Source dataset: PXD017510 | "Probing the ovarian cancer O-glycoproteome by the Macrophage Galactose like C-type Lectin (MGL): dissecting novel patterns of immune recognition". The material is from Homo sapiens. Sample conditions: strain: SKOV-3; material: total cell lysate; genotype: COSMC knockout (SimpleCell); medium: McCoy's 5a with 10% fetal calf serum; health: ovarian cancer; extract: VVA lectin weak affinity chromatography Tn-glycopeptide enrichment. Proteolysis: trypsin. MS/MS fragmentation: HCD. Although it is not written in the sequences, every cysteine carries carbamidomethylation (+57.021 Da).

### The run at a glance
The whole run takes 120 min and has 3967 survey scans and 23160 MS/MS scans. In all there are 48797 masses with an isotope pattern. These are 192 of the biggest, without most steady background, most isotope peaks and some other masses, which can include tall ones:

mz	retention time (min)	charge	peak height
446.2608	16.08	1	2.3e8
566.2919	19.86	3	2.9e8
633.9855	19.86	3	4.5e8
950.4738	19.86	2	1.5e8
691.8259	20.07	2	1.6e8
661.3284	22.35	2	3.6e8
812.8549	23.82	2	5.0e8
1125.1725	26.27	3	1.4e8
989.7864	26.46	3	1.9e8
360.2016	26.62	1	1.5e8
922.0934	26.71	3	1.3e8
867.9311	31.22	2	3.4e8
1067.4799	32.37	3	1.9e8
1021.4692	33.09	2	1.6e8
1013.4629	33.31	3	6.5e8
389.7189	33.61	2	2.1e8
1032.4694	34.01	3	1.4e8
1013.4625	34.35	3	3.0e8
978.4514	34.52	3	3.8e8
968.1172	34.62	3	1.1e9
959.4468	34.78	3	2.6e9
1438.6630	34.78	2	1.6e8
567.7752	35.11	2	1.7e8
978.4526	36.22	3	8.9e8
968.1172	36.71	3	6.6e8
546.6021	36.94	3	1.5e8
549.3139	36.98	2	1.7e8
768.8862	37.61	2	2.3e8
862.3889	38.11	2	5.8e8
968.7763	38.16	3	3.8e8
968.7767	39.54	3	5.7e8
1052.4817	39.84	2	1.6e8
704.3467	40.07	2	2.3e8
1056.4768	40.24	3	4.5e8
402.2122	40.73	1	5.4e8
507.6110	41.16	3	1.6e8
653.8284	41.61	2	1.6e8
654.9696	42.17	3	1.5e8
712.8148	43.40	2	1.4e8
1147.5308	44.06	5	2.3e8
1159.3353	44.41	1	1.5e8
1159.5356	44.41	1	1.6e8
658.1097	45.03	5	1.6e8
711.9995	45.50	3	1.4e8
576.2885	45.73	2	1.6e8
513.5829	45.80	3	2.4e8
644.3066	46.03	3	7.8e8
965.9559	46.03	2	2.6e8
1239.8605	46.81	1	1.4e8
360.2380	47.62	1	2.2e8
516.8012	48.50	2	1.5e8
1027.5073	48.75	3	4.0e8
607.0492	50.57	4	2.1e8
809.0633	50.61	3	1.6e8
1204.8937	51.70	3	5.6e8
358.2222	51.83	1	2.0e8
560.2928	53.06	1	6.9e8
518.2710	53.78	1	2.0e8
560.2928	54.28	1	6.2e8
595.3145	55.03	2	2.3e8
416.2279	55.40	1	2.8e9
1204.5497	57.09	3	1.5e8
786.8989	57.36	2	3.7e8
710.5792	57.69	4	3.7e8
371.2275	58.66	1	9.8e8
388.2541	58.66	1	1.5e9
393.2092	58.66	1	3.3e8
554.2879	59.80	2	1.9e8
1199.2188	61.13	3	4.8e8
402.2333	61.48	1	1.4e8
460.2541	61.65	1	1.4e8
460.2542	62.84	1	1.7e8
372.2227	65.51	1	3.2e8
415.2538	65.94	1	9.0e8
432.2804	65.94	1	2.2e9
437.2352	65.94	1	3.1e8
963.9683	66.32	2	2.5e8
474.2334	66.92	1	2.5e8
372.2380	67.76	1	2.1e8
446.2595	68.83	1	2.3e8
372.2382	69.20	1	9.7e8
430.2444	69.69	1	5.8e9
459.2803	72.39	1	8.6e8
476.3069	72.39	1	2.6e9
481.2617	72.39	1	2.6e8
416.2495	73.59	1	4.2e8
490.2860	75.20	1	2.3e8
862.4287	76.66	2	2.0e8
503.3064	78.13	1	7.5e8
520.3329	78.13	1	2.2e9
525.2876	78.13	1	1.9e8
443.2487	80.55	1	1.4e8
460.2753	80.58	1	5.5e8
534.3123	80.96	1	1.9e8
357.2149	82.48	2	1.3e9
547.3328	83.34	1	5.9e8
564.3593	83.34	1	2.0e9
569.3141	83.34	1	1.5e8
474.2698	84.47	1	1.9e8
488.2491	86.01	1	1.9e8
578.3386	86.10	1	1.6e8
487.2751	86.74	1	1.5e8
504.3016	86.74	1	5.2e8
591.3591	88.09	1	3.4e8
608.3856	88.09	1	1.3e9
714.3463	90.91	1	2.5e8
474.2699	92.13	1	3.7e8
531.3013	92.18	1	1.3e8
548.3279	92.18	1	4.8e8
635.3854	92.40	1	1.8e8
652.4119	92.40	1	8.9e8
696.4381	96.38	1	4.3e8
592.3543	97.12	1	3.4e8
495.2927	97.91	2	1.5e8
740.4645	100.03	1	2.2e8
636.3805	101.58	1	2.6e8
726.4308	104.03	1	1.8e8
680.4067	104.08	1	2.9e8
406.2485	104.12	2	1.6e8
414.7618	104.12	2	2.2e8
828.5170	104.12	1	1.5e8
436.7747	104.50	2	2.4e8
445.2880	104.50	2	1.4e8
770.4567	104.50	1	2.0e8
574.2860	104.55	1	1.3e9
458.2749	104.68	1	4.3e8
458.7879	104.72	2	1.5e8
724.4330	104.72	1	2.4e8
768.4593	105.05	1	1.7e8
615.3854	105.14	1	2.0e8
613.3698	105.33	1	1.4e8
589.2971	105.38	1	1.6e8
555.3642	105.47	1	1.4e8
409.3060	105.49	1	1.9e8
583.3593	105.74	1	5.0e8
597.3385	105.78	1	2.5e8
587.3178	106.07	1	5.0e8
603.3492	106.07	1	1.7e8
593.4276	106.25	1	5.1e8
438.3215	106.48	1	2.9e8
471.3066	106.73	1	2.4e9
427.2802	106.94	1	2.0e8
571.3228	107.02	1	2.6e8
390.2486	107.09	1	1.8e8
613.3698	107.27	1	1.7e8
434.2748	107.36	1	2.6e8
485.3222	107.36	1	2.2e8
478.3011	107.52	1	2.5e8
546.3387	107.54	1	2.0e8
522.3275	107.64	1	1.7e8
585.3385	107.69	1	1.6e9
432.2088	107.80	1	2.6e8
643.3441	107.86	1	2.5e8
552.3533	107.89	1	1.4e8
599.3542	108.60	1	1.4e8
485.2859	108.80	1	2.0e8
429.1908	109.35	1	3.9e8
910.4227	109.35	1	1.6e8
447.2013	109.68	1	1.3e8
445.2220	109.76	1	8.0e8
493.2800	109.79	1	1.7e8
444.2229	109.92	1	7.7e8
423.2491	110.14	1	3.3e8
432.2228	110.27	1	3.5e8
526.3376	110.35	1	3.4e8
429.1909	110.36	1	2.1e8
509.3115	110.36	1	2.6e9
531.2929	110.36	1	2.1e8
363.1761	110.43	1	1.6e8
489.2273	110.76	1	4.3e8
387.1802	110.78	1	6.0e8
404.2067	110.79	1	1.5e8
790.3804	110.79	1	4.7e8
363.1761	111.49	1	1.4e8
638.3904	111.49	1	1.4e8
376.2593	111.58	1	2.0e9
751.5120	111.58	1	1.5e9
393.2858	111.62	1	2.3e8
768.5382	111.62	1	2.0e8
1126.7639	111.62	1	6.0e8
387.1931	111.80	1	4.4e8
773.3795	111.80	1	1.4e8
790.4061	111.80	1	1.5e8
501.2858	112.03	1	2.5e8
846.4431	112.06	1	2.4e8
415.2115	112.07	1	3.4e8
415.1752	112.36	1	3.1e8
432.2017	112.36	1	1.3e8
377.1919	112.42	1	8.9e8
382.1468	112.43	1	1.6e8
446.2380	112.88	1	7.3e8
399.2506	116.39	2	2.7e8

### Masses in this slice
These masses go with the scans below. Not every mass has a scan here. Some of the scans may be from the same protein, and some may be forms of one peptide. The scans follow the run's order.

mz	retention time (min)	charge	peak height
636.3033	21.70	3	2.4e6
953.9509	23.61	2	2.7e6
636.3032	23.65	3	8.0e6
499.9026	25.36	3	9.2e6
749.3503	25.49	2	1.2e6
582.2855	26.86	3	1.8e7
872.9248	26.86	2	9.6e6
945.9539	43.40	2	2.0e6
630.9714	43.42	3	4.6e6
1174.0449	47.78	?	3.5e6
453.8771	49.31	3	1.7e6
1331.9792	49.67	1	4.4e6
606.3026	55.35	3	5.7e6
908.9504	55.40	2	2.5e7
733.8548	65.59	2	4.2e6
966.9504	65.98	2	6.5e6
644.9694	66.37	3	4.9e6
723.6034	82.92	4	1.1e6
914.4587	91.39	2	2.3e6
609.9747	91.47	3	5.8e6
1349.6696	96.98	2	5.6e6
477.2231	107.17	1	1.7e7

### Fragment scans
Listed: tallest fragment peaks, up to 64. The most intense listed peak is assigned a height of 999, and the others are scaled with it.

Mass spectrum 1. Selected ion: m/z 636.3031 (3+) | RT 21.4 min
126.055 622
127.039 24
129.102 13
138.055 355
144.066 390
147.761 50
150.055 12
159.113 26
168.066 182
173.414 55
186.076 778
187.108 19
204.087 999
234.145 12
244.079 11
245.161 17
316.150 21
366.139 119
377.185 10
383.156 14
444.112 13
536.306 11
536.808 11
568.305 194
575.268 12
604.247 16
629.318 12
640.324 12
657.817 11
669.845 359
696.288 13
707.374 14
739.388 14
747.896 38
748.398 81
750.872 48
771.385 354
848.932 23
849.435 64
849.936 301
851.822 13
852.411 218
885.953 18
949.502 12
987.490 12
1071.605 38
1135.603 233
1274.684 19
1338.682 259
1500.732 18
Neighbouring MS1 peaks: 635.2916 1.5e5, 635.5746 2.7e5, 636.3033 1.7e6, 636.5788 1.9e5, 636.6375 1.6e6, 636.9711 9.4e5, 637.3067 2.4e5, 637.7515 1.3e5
Suggested sequence: SVEITM(+15.99)KPSK + O-linked sugar of composition HexNAc3Hex1 (+771.291 Da) (site open) (90%)
Protein: Glycoprotein endo-alpha-1,2-mannosidase (MANEA, Q5SRI9)
Identified fragments: 129.102 [y1-H2O] | 138.055 [HexNAc fragment oxonium] | 144.066 [HexNAc fragment oxonium] | 159.113 [a2] | 168.066 [HexNAc-2H2O oxonium] | 186.076 [HexNAc-H2O oxonium] | 187.108 [b2] | 204.087 [HexNAc oxonium] | 234.145 [y2] | 316.150 [b3] | 366.139 [HexHexNAc oxonium] | 377.185 [TM(+15.99)K internal] | 568.305 [Y0^2+] | 669.845 [Y1^2+] | 707.374 [y6] | 949.502 [y8] | 1135.603 [Y0] | 1338.682 [Y1]

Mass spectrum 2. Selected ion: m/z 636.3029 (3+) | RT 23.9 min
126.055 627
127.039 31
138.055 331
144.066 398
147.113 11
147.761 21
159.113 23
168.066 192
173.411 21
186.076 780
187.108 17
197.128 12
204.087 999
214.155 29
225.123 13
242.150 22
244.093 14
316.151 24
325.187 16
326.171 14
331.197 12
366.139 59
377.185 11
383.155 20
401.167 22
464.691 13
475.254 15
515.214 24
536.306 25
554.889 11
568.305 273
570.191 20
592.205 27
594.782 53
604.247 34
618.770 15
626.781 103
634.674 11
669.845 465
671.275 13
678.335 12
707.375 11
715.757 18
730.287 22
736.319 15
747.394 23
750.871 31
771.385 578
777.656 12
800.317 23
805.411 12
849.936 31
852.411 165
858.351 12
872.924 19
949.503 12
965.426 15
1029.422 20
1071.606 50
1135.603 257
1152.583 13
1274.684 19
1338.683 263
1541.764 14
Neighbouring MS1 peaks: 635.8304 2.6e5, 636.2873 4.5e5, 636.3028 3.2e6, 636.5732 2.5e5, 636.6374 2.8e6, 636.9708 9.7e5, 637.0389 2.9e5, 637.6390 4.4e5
Suggested sequence: SVEITM(+15.99)KPSK with O-linked sugar of composition HexNAc3Hex1 (+771.291 Da); the site is not settled (90%)
Protein: Glycoprotein endo-alpha-1,2-mannosidase (MANEA, Q5SRI9)
Identified fragments: 138.055 [HexNAc fragment oxonium] | 144.066 [HexNAc fragment oxonium] | 147.113 [y1] | 159.113 [a2] | 168.066 [HexNAc-2H2O oxonium] | 186.076 [HexNAc-H2O oxonium] | 187.108 [b2] | 204.087 [HexNAc oxonium] | 316.151 [b3] | 331.197 [y3] | 366.139 [HexHexNAc oxonium] | 377.185 [TM(+15.99)K internal] | 475.254 [y8^2+] | 568.305 [Y0^2+] | 669.845 [Y1^2+] | 707.375 [y6] | 805.411 [b7] | 949.503 [y8] | 1135.603 [Y0] | 1338.683 [Y1]

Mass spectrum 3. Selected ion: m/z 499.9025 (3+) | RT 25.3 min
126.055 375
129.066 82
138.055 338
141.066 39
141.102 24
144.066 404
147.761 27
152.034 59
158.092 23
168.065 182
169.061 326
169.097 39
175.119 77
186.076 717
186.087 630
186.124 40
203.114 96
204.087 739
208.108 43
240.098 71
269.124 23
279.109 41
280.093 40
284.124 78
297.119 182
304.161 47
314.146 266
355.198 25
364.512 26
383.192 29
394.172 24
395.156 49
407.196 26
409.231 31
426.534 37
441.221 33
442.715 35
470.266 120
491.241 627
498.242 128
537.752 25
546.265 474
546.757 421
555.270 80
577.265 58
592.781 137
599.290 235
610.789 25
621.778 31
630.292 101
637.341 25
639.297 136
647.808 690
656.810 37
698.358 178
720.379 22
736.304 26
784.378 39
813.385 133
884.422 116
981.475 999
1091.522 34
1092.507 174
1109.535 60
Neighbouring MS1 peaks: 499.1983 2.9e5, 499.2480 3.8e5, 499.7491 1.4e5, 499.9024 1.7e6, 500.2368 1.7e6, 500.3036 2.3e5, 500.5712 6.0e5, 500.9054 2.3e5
Suggested sequence: GQQPADVT(+203.08)GHER (90%)
Protein: a variant or close relative of Macrophage colony-stimulating factor 1 (CSF1, P09603)
Identified fragments: 138.055 [HexNAc fragment oxonium] | 141.102 [PA-CO internal] | 144.066 [HexNAc fragment oxonium] | 158.092 [a2] | 168.065 [HexNAc-2H2O oxonium] | 169.061 [b2-NH3] | 169.097 [PA internal] | 175.119 [y1] | 186.076 [HexNAc-H2O oxonium] | 186.087 [b2] | 204.087 [HexNAc oxonium] | 284.124 [PAD internal] | 297.119 [b3-NH3] | 304.161 [y2] | 314.146 [b3] | 383.192 [PADV internal] | 394.172 [b4-NH3] | 407.196 [y7^2+] | 441.221 [y3] | 442.715 [y8^2+] | 491.241 [y9^2+] | 498.242 [y4] | 546.265 [y10-H2O^2+] | 546.757 [y10-NH3^2+] | 555.270 [y10^2+] | 599.290 [y5] | 610.789 [y11-NH3^2+] | 647.808 [Y0^2+] | 698.358 [y6] | 813.385 [y7] | 884.422 [y8] | 981.475 [y9] | 1091.522 [y10-H2O] | 1092.507 [y10-NH3] | 1109.535 [y10]

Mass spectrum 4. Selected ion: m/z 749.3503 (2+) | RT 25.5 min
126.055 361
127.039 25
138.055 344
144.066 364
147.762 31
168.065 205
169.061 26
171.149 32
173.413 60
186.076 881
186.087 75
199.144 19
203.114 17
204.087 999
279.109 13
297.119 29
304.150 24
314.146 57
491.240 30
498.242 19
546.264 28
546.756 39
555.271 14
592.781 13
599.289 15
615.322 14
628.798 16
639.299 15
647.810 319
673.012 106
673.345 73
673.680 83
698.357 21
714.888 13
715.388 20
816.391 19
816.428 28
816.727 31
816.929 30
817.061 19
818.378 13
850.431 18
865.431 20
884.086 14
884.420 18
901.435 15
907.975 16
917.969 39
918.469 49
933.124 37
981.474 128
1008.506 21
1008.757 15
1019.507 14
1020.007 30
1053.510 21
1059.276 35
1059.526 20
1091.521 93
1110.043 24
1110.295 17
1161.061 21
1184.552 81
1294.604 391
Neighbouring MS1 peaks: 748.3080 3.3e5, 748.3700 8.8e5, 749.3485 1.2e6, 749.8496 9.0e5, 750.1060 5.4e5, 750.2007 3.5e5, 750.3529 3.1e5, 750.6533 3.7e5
Suggested sequence: GQQPADVT(+203.08)GHER (90%)
Protein: a variant or close relative of Macrophage colony-stimulating factor 1 (CSF1, P09603)
Identified fragments: 138.055 [HexNAc fragment oxonium] | 144.066 [HexNAc fragment oxonium] | 168.065 [HexNAc-2H2O oxonium] | 169.061 [b2-NH3] | 186.076 [HexNAc-H2O oxonium] | 186.087 [b2] | 204.087 [HexNAc oxonium] | 297.119 [b3-NH3] | 314.146 [b3] | 491.240 [y9^2+] | 498.242 [y4] | 546.264 [y10-H2O^2+] | 546.756 [y10-NH3^2+] | 555.271 [y10^2+] | 599.289 [y5] | 647.810 [Y0^2+] | 698.357 [y6] | 884.420 [y8] | 981.474 [y9] | 1091.521 [y10-H2O] | 1294.604 [Y0]

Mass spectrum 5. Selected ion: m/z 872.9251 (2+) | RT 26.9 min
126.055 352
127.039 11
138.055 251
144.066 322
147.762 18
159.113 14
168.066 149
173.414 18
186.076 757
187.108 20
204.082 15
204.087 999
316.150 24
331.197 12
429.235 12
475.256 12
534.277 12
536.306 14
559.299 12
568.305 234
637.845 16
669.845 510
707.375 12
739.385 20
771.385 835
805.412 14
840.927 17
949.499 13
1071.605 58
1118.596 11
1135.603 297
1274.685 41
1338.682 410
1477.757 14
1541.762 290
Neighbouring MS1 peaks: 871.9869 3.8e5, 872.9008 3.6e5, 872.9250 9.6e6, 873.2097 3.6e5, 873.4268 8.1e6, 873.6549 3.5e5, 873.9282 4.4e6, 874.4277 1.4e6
Suggested sequence: SVEITM(+15.99)KPSK with O-linked sugar of composition HexNAc3 (+609.238 Da); the site is not settled (90%)
Protein: Glycoprotein endo-alpha-1,2-mannosidase (MANEA, Q5SRI9)
Identified fragments: 138.055 [HexNAc fragment oxonium] | 144.066 [HexNAc fragment oxonium] | 159.113 [a2] | 168.066 [HexNAc-2H2O oxonium] | 186.076 [HexNAc-H2O oxonium] | 187.108 [b2] | 204.087 [HexNAc oxonium] | 316.150 [b3] | 331.197 [y3] | 429.235 [b4] | 475.256 [y8^2+] | 568.305 [Y0^2+] | 669.845 [Y1^2+] | 707.375 [y6] | 805.412 [b7] | 840.927 [prec-CH4SO^2+] | 949.499 [y8] | 1135.603 [Y0] | 1338.682 [Y1]

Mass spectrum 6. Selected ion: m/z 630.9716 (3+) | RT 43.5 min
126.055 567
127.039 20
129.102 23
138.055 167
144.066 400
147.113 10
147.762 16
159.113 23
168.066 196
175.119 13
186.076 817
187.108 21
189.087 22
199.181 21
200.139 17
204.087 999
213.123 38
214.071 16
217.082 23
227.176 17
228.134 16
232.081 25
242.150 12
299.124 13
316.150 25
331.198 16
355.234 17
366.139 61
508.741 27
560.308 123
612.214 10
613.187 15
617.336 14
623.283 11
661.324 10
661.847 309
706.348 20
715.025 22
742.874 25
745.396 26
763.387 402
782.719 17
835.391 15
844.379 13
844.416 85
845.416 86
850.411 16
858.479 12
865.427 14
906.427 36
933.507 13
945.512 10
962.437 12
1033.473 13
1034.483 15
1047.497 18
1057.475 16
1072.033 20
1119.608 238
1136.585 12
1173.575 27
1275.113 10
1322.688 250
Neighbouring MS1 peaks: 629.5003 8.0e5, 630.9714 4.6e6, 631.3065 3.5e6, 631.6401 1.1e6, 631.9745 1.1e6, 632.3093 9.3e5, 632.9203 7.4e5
Suggested sequence: SVEITMKPSK + O-linked sugar of composition HexNAc3Hex1 (+771.291 Da) (site open) (90%)
Protein: Glycoprotein endo-alpha-1,2-mannosidase (MANEA, Q5SRI9)
Identified fragments: 129.102 [y1-H2O] | 138.055 [HexNAc fragment oxonium] | 144.066 [HexNAc fragment oxonium] | 147.113 [y1] | 159.113 [a2] | 168.066 [HexNAc-2H2O oxonium] | 186.076 [HexNAc-H2O oxonium] | 187.108 [b2] | 204.087 [HexNAc oxonium] | 316.150 [b3] | 331.198 [y3] | 366.139 [HexHexNAc oxonium] | 560.308 [Y0^2+] | 661.324 [b6] | 661.847 [Y1^2+] | 933.507 [y8] | 1119.608 [Y0] | 1322.688 [Y1]

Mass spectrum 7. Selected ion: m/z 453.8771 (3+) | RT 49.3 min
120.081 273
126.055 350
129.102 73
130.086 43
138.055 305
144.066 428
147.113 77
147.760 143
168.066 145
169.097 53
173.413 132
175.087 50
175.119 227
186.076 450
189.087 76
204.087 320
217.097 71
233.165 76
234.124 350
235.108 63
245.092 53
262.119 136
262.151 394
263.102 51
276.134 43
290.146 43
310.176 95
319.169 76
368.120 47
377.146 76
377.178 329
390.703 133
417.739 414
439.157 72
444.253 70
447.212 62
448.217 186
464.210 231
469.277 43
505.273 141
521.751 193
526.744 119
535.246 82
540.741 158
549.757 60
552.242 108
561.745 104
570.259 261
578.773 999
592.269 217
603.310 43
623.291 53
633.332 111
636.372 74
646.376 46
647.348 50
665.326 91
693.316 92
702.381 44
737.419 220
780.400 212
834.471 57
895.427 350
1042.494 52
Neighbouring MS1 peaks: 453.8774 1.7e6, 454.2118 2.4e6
Suggested sequence: NFDFQKS(+203.08)DR (90%)
Protein: Glycoprotein endo-alpha-1,2-mannosidase (MANEA, Q5SRI9)
Identified fragments: 120.081 [imm. F] | 138.055 [HexNAc fragment oxonium] | 144.066 [HexNAc fragment oxonium] | 168.066 [HexNAc-2H2O oxonium] | 175.119 [y1] | 186.076 [HexNAc-H2O oxonium] | 204.087 [HexNAc oxonium] | 234.124 [a2] | 235.108 [FD-CO internal] | 245.092 [b2-NH3] | 262.119 [b2] | 263.102 [FD internal] | 276.134 [FQ internal] | 290.146 [y2] | 377.146 [b3] | 377.178 [y3] | 390.703 [y6^2+] | 448.217 [y7^2+] | 505.273 [y4] | 521.751 [y8^2+] | 578.773 [Y0^2+] | 633.332 [y5] | 780.400 [y6] | 895.427 [y7] | 1042.494 [y8]

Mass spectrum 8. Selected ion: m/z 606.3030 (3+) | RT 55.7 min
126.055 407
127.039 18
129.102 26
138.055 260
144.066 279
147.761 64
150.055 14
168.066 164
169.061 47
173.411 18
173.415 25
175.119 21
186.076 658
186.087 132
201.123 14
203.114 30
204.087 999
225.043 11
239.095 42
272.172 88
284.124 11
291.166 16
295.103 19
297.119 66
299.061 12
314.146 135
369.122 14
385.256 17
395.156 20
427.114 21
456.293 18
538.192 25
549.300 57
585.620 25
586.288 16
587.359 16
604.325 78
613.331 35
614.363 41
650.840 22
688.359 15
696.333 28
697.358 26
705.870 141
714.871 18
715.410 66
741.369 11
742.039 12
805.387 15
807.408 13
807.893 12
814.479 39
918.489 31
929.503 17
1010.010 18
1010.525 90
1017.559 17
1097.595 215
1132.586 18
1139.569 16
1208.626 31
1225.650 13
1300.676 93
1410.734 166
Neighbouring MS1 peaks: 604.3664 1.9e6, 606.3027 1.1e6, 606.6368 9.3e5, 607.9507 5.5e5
Suggested sequence: GQQPADVTGTALPR + O-linked sugar of composition HexNAc2 (+406.159 Da) (site open) (90%)
Protein: Macrophage colony-stimulating factor 1 (CSF1, P09603)
Identified fragments: 138.055 [HexNAc fragment oxonium] | 144.066 [HexNAc fragment oxonium] | 168.066 [HexNAc-2H2O oxonium] | 169.061 [b2-NH3] | 175.119 [y1] | 186.076 [HexNAc-H2O oxonium] | 186.087 [b2] | 201.123 [VT internal] | 204.087 [HexNAc oxonium] | 272.172 [y2] | 284.124 [PAD internal] | 297.119 [b3-NH3] | 314.146 [b3] | 385.256 [y3] | 456.293 [y4] | 549.300 [y11^2+] | 604.325 [y12-H2O^2+] | 613.331 [y12^2+] | 614.363 [y6] | 696.333 [b7] | 705.870 [Y0^2+] | 715.410 [y7] | 807.408 [Y1^2+] | 814.479 [y8] | 929.503 [y9] | 1097.595 [y11] | 1139.569 [b12] | 1208.626 [y12-NH3] | 1225.650 [y12] | 1410.734 [Y0]

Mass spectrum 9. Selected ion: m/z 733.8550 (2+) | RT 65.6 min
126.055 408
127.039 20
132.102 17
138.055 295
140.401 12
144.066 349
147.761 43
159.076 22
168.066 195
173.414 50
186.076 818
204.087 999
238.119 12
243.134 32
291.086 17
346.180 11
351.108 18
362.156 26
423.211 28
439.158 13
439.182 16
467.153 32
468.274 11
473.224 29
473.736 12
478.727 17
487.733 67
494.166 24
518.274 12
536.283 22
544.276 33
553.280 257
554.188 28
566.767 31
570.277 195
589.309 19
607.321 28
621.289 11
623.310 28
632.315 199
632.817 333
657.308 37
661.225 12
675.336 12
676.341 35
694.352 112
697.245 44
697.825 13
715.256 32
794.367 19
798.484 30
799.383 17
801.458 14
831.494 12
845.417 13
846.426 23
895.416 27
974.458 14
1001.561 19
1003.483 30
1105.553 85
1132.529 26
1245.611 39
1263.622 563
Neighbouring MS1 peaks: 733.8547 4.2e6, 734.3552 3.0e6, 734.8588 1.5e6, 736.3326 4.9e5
Suggested sequence: ASPLTHSPPDEL plus O-linked sugar of composition HexNAc1 (+203.079 Da), site not determined (90%)
Protein: Protein canopy homolog 3 (CNPY3, Q9BT09)
Identified fragments: 132.102 [y1] | 138.055 [HexNAc fragment oxonium] | 144.066 [HexNAc fragment oxonium] | 159.076 [b2] | 168.066 [HexNAc-2H2O oxonium] | 186.076 [HexNAc-H2O oxonium] | 204.087 [HexNAc oxonium] | 238.119 [b3-H2O] | 243.134 [y2-H2O] | 439.182 [PPDE internal] | 473.224 [y4] | 536.283 [PLTHS internal] | 544.276 [y10-H2O^2+] | 553.280 [y10^2+] | 566.767 [b11^2+] | 570.277 [y5] | 589.309 [b6-H2O] | 607.321 [b6] | 632.315 [Y0^2+] | 657.308 [y6] | 676.341 [b7-H2O] | 694.352 [b7] | 794.367 [y7] | 895.416 [y8] | 1003.483 [b10] | 1105.553 [y10] | 1132.529 [b11] | 1263.622 [Y0]

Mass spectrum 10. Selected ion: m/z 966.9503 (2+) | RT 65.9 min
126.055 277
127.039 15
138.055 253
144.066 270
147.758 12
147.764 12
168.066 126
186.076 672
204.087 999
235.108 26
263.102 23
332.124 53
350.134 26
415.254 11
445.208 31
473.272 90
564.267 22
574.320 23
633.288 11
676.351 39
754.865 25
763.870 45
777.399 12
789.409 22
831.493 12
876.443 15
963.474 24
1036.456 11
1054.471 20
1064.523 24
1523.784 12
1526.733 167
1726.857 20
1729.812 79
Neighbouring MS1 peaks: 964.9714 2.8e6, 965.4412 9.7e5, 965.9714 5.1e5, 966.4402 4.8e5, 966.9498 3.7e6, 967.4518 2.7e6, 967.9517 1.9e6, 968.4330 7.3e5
Suggested sequence: DFSLTSSSQTPGATK + O-linked sugar of composition HexNAc2 (+406.159 Da) (site open) (90%)
Protein: Podocalyxin-like protein 2 (PODXL2, Q9NZ53)
Identified fragments: 138.055 [HexNAc fragment oxonium] | 144.066 [HexNAc fragment oxonium] | 168.066 [HexNAc-2H2O oxonium] | 186.076 [HexNAc-H2O oxonium] | 204.087 [HexNAc oxonium] | 235.108 [a2] | 263.102 [b2] | 332.124 [b3-H2O] | 350.134 [b3] | 445.208 [b4-H2O] | 473.272 [y5] | 564.267 [b5] | 574.320 [y6] | 633.288 [b6-H2O] | 763.870 [Y0^2+] | 789.409 [y8] | 876.443 [y9] | 963.474 [y10] | 1036.456 [b10-H2O] | 1054.471 [b10] | 1064.523 [y11] | 1526.733 [Y0] | 1729.812 [Y1]

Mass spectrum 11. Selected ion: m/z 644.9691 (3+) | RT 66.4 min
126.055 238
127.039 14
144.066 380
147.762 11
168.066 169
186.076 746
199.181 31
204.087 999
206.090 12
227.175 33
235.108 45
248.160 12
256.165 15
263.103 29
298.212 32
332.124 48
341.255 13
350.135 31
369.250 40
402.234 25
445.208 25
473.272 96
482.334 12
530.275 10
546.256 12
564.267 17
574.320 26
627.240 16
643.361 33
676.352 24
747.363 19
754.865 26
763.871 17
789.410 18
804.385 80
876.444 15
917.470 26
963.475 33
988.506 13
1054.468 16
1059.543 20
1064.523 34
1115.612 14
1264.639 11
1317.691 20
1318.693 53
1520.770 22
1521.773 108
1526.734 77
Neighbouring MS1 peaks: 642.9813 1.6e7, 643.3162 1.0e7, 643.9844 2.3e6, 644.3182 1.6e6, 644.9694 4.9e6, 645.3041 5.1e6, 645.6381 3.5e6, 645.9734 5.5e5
Suggested sequence: DFSLTS(+203.08)S(+203.08)SQTPGATK (30%)
Protein: Podocalyxin-like protein 2 (PODXL2, Q9NZ53), if the peptide is right
Identified fragments: 235.108 [a2] | 248.160 [y2] | 263.103 [b2] | 332.124 [b3-H2O] | 350.135 [b3] | 445.208 [b4-H2O] | 473.272 [y5] | 546.256 [b5-H2O] | 564.267 [b5] | 574.320 [y6] | 789.410 [y8]

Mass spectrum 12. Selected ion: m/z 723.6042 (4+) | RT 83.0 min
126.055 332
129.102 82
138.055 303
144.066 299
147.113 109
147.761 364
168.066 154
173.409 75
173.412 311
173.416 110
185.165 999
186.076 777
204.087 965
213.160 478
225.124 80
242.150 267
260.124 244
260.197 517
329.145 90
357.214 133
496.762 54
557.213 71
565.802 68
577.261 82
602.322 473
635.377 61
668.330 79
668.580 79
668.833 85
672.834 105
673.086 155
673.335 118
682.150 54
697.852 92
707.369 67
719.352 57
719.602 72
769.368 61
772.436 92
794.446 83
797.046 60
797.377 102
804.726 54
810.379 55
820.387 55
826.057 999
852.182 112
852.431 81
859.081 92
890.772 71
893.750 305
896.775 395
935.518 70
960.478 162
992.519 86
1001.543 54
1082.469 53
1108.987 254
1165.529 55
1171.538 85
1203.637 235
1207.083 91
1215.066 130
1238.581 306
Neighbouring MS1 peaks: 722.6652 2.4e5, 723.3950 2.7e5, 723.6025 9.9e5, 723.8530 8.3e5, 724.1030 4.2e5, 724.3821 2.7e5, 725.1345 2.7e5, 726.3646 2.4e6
Suggested sequence: LVSGM(+15.99)QHPGSAGGVYETTQHFIDIK plus O-linked sugar of composition HexNAc1 (+203.079 Da), site not determined (90%)
Protein: Protein ERGIC-53 (LMAN1, P49257)
Identified fragments: 129.102 [y1-H2O] | 138.055 [HexNAc fragment oxonium] | 144.066 [HexNAc fragment oxonium] | 147.113 [y1] | 168.066 [HexNAc-2H2O oxonium] | 185.165 [a2] | 186.076 [HexNAc-H2O oxonium] | 204.087 [HexNAc oxonium] | 213.160 [b2] | 260.197 [y2] | 357.214 [b4] | 635.377 [y5] | 672.834 [Y0^4+] | 673.086 [Y0^4+ iso1] | 673.335 [Y0^4+ iso2] | 697.852 [y11^2+] | 769.368 [b7] | 772.436 [y6] | 797.046 [y22^3+] | 797.377 [y22^3+ iso1] | 810.379 [b23^3+] | 826.057 [y23^3+] | 859.081 [y24^3+] | 896.775 [Y0^3+] | 960.478 [y18^2+] | 1001.543 [y8] | 1215.066 [b23^2+] | 1238.581 [y23^2+]

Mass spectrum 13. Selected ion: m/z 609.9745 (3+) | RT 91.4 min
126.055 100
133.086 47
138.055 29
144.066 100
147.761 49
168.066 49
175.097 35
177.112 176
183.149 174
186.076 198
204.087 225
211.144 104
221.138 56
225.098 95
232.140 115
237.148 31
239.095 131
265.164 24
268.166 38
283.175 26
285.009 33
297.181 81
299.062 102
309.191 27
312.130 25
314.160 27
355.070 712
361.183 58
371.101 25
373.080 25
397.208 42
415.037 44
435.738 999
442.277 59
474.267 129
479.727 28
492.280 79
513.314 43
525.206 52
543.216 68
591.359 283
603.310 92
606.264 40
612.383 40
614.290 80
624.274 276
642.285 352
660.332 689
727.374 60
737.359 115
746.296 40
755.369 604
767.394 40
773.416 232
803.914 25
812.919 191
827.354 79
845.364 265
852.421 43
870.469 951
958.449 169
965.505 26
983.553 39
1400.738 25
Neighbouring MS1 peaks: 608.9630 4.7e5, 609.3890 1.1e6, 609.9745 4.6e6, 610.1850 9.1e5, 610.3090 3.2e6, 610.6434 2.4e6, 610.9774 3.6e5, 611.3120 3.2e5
Suggested sequence: SHSSGS(+203.08)VLPLGELEGR (35%) / SHSS(+203.08)GSVLPLGELEGR (30%)
The peaks do not settle the modification site.
Protein: Macrophage colony-stimulating factor 1 (CSF1, P09603), if the peptide is right
Identified fragments, taking the likeliest candidate: 183.149 [LP-CO internal] | 211.144 [LP internal] | 225.098 [b2] | 232.140 [y2] | 268.166 [PLG internal] | 312.130 [b3] | 361.183 [y3] | 397.208 [PLGE internal] | 435.738 [y8^2+] | 474.267 [y4] | 479.727 [b8^2+] | 492.280 [y9^2+] | 603.310 [y5] | 660.332 [y6] | 746.296 [b6] | 773.416 [y7] | 827.354 [b7-H2O] | 845.364 [b7] | 870.469 [y8] | 958.449 [b8] | 983.553 [y9]

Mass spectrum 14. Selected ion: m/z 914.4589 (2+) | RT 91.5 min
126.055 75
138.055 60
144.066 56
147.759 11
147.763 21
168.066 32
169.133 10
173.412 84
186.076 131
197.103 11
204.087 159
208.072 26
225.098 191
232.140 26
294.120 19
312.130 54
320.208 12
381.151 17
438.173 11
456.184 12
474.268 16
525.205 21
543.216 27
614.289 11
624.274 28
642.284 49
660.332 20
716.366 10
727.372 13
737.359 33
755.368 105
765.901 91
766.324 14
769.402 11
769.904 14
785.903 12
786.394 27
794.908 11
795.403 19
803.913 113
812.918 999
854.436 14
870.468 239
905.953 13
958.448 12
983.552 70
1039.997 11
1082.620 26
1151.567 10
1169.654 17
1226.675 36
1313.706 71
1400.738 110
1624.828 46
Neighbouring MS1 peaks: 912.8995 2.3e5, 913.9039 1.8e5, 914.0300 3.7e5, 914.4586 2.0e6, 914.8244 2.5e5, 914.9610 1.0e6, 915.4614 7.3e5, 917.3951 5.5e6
Suggested sequence: SHSSGSVLPLGELEGR plus O-linked sugar of composition HexNAc1 (+203.079 Da), site not determined (90%)
Protein: Macrophage colony-stimulating factor 1 (CSF1, P09603)
Identified fragments: 138.055 [HexNAc fragment oxonium] | 144.066 [HexNAc fragment oxonium] | 168.066 [HexNAc-2H2O oxonium] | 186.076 [HexNAc-H2O oxonium] | 197.103 [a2] | 204.087 [HexNAc oxonium] | 225.098 [b2] | 232.140 [y2] | 294.120 [b3-H2O] | 312.130 [b3] | 381.151 [b4-H2O] | 438.173 [b5-H2O] | 456.184 [b5] | 474.268 [y4] | 525.205 [b6-H2O] | 543.216 [b6] | 614.289 [a7] | 624.274 [b7-H2O] | 642.284 [b7] | 660.332 [y6] | 727.372 [a8] | 737.359 [b8-H2O] | 755.368 [b8] | 769.402 [y15^2+] | 769.904 [y15^2+ iso1] | 812.918 [Y0^2+] | 870.468 [y8] | 983.552 [y9] | 1082.620 [y10] | 1151.567 [b12] | 1169.654 [y11] | 1226.675 [y12] | 1313.706 [y13] | 1400.738 [y14] | 1624.828 [Y0]

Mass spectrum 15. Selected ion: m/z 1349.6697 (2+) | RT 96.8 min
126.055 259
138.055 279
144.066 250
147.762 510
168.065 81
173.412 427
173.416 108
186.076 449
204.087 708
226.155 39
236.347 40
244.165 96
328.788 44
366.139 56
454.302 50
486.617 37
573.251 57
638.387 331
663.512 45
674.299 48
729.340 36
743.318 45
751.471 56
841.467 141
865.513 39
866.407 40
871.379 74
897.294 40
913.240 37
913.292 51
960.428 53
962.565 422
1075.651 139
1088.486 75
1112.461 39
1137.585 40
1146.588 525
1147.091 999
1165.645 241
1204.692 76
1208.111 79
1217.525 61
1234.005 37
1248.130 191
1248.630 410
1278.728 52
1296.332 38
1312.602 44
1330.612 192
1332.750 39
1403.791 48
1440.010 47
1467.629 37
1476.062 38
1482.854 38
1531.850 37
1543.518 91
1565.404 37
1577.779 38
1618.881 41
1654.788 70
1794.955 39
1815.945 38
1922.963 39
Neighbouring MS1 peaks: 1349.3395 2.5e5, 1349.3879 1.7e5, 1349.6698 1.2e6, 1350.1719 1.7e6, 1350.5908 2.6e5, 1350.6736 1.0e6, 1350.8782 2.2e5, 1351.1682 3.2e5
Suggested sequence: AGS(+203.08)IEDT(+203.08)SQAQELPNLPSPLPK (50%) / AGSIEDT(+203.08)S(+203.08)QAQELPNLPSPLPK (35%)
The peaks do not settle the modification site.
Protein: Podocalyxin-like protein 2 (PODXL2, Q9NZ53)
Identified fragments, taking the likeliest candidate: 226.155 [y2-H2O] | 244.165 [y2] | 454.302 [y4] | 638.387 [y6] | 751.471 [y7] | 865.513 [y8] | 962.565 [y9] | 1075.651 [y10] | 1204.692 [y11] | 1332.750 [y12] | 1403.791 [y13] | 1531.850 [y14] | 1618.881 [y15]

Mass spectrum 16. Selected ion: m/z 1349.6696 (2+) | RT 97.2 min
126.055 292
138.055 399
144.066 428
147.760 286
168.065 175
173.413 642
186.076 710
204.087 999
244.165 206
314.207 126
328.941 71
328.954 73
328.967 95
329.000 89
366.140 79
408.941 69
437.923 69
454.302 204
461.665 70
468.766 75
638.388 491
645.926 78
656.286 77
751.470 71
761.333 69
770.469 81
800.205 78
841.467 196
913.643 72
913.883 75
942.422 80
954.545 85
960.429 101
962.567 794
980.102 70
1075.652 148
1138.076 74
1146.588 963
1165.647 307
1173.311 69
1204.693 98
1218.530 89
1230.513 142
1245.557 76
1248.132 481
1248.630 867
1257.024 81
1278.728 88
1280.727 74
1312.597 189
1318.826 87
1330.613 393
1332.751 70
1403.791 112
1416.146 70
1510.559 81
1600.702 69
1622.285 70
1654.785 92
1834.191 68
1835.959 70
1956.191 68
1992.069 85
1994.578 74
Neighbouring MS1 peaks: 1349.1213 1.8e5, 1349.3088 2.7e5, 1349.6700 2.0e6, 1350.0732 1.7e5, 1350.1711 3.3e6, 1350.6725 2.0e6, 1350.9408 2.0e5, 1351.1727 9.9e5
Suggested sequence: AGSIEDT(+203.08)S(+203.08)QAQELPNLPSPLPK (15%) / AGS(+203.08)IEDTS(+203.08)QAQELPNLPSPLPK (10%) / AGS(+203.08)IEDT(+203.08)SQAQELPNLPSPLPK (10%)
The peaks do not settle the modification site.
Protein: Podocalyxin-like protein 2 (PODXL2, Q9NZ53), if the peptide is right
Identified fragments, taking the likeliest candidate: 244.165 [y2] | 454.302 [y4] | 638.388 [y6] | 751.470 [y7] | 962.567 [y9] | 1075.652 [y10] | 1204.693 [y11] | 1332.751 [y12] | 1403.791 [y13]

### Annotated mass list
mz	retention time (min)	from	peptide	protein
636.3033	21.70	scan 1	SVEITM(+15.99)KPSK plus O-linked sugar of composition HexNAc3Hex1 (+771.291 Da), site not determined	MANEA
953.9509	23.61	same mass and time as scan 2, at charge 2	SVEITM(+15.99)KPSK + O-linked sugar of composition HexNAc3Hex1 (+771.291 Da) (site open)	MANEA
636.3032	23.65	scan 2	SVEITM(+15.99)KPSK and O-linked sugar of composition HexNAc3Hex1 (+771.291 Da), position not fixed by the fragments	MANEA
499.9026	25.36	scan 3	GQQPADVT(+203.08)GHER	a variant or close relative of CSF1
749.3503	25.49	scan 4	GQQPADVT(+203.08)GHER	a variant or close relative of CSF1
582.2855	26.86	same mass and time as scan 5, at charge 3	SVEITM(+15.99)KPSK with O-linked sugar of composition HexNAc3 (+609.238 Da) (unlocalised)	MANEA
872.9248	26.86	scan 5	SVEITM(+15.99)KPSK plus O-linked sugar of composition HexNAc3 (+609.238 Da), site not determined	MANEA
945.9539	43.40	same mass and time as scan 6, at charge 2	SVEITMKPSK and O-linked sugar of composition HexNAc3Hex1 (+771.291 Da), position not fixed by the fragments	MANEA
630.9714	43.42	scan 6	SVEITMKPSK + O-linked sugar of composition HexNAc3Hex1 (+771.291 Da) (site open)	MANEA
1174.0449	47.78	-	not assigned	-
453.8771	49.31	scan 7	NFDFQKS(+203.08)DR	MANEA
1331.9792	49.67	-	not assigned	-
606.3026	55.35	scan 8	GQQPADVTGTALPR with O-linked sugar of composition HexNAc2 (+406.159 Da) (unlocalised)	CSF1
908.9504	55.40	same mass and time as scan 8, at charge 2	GQQPADVTGTALPR, carrying O-linked sugar of composition HexNAc2 (+406.159 Da) at an undetermined site	CSF1
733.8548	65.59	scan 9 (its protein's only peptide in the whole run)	ASPLTHSPPDEL and O-linked sugar of composition HexNAc1 (+203.079 Da), position not fixed by the fragments	CNPY3 (rests on one peptide)
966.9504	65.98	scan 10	DFSLTSSSQTPGATK with O-linked sugar of composition HexNAc2 (+406.159 Da) (unlocalised)	PODXL2
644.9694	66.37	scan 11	DFSLTS(+203.08)S(+203.08)SQTPGATK (only a guess)	PODXL2, if the peptide is right
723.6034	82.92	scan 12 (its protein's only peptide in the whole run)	LVSGM(+15.99)QHPGSAGGVYETTQHFIDIK and O-linked sugar of composition HexNAc1 (+203.079 Da), position not fixed by the fragments	LMAN1 (rests on one peptide)
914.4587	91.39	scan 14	SHSSGSVLPLGELEGR, carrying O-linked sugar of composition HexNAc1 (+203.079 Da) at an undetermined site	CSF1
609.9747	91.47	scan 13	SHSSGS(+203.08)VLPLGELEGR (only a guess)	CSF1, if the peptide is right
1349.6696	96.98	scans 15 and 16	AGS(+203.08)IEDT(+203.08)SQAQELPNLPSPLPK (site uncertain)	PODXL2
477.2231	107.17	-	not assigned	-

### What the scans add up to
- Scans 1, 2, 5, 6 and 7: 2 peptides of Glycoprotein endo-alpha-1,2-mannosidase (MANEA, Q5SRI9). These scans cover residues 58-66 and 78-87 of its 462 residues.
- Scans 3, 4, 8 and 14: 3 peptides of Macrophage colony-stimulating factor 1 (CSF1, P09603) or of its close relatives. Scan 13 may belong here too.
- Scans 10 and 15: 2 peptides of Podocalyxin-like protein 2 (PODXL2, Q9NZ53). These scans cover residues 127-148 and 205-219 of its 605 residues. Scans 11 and 16 may belong here too.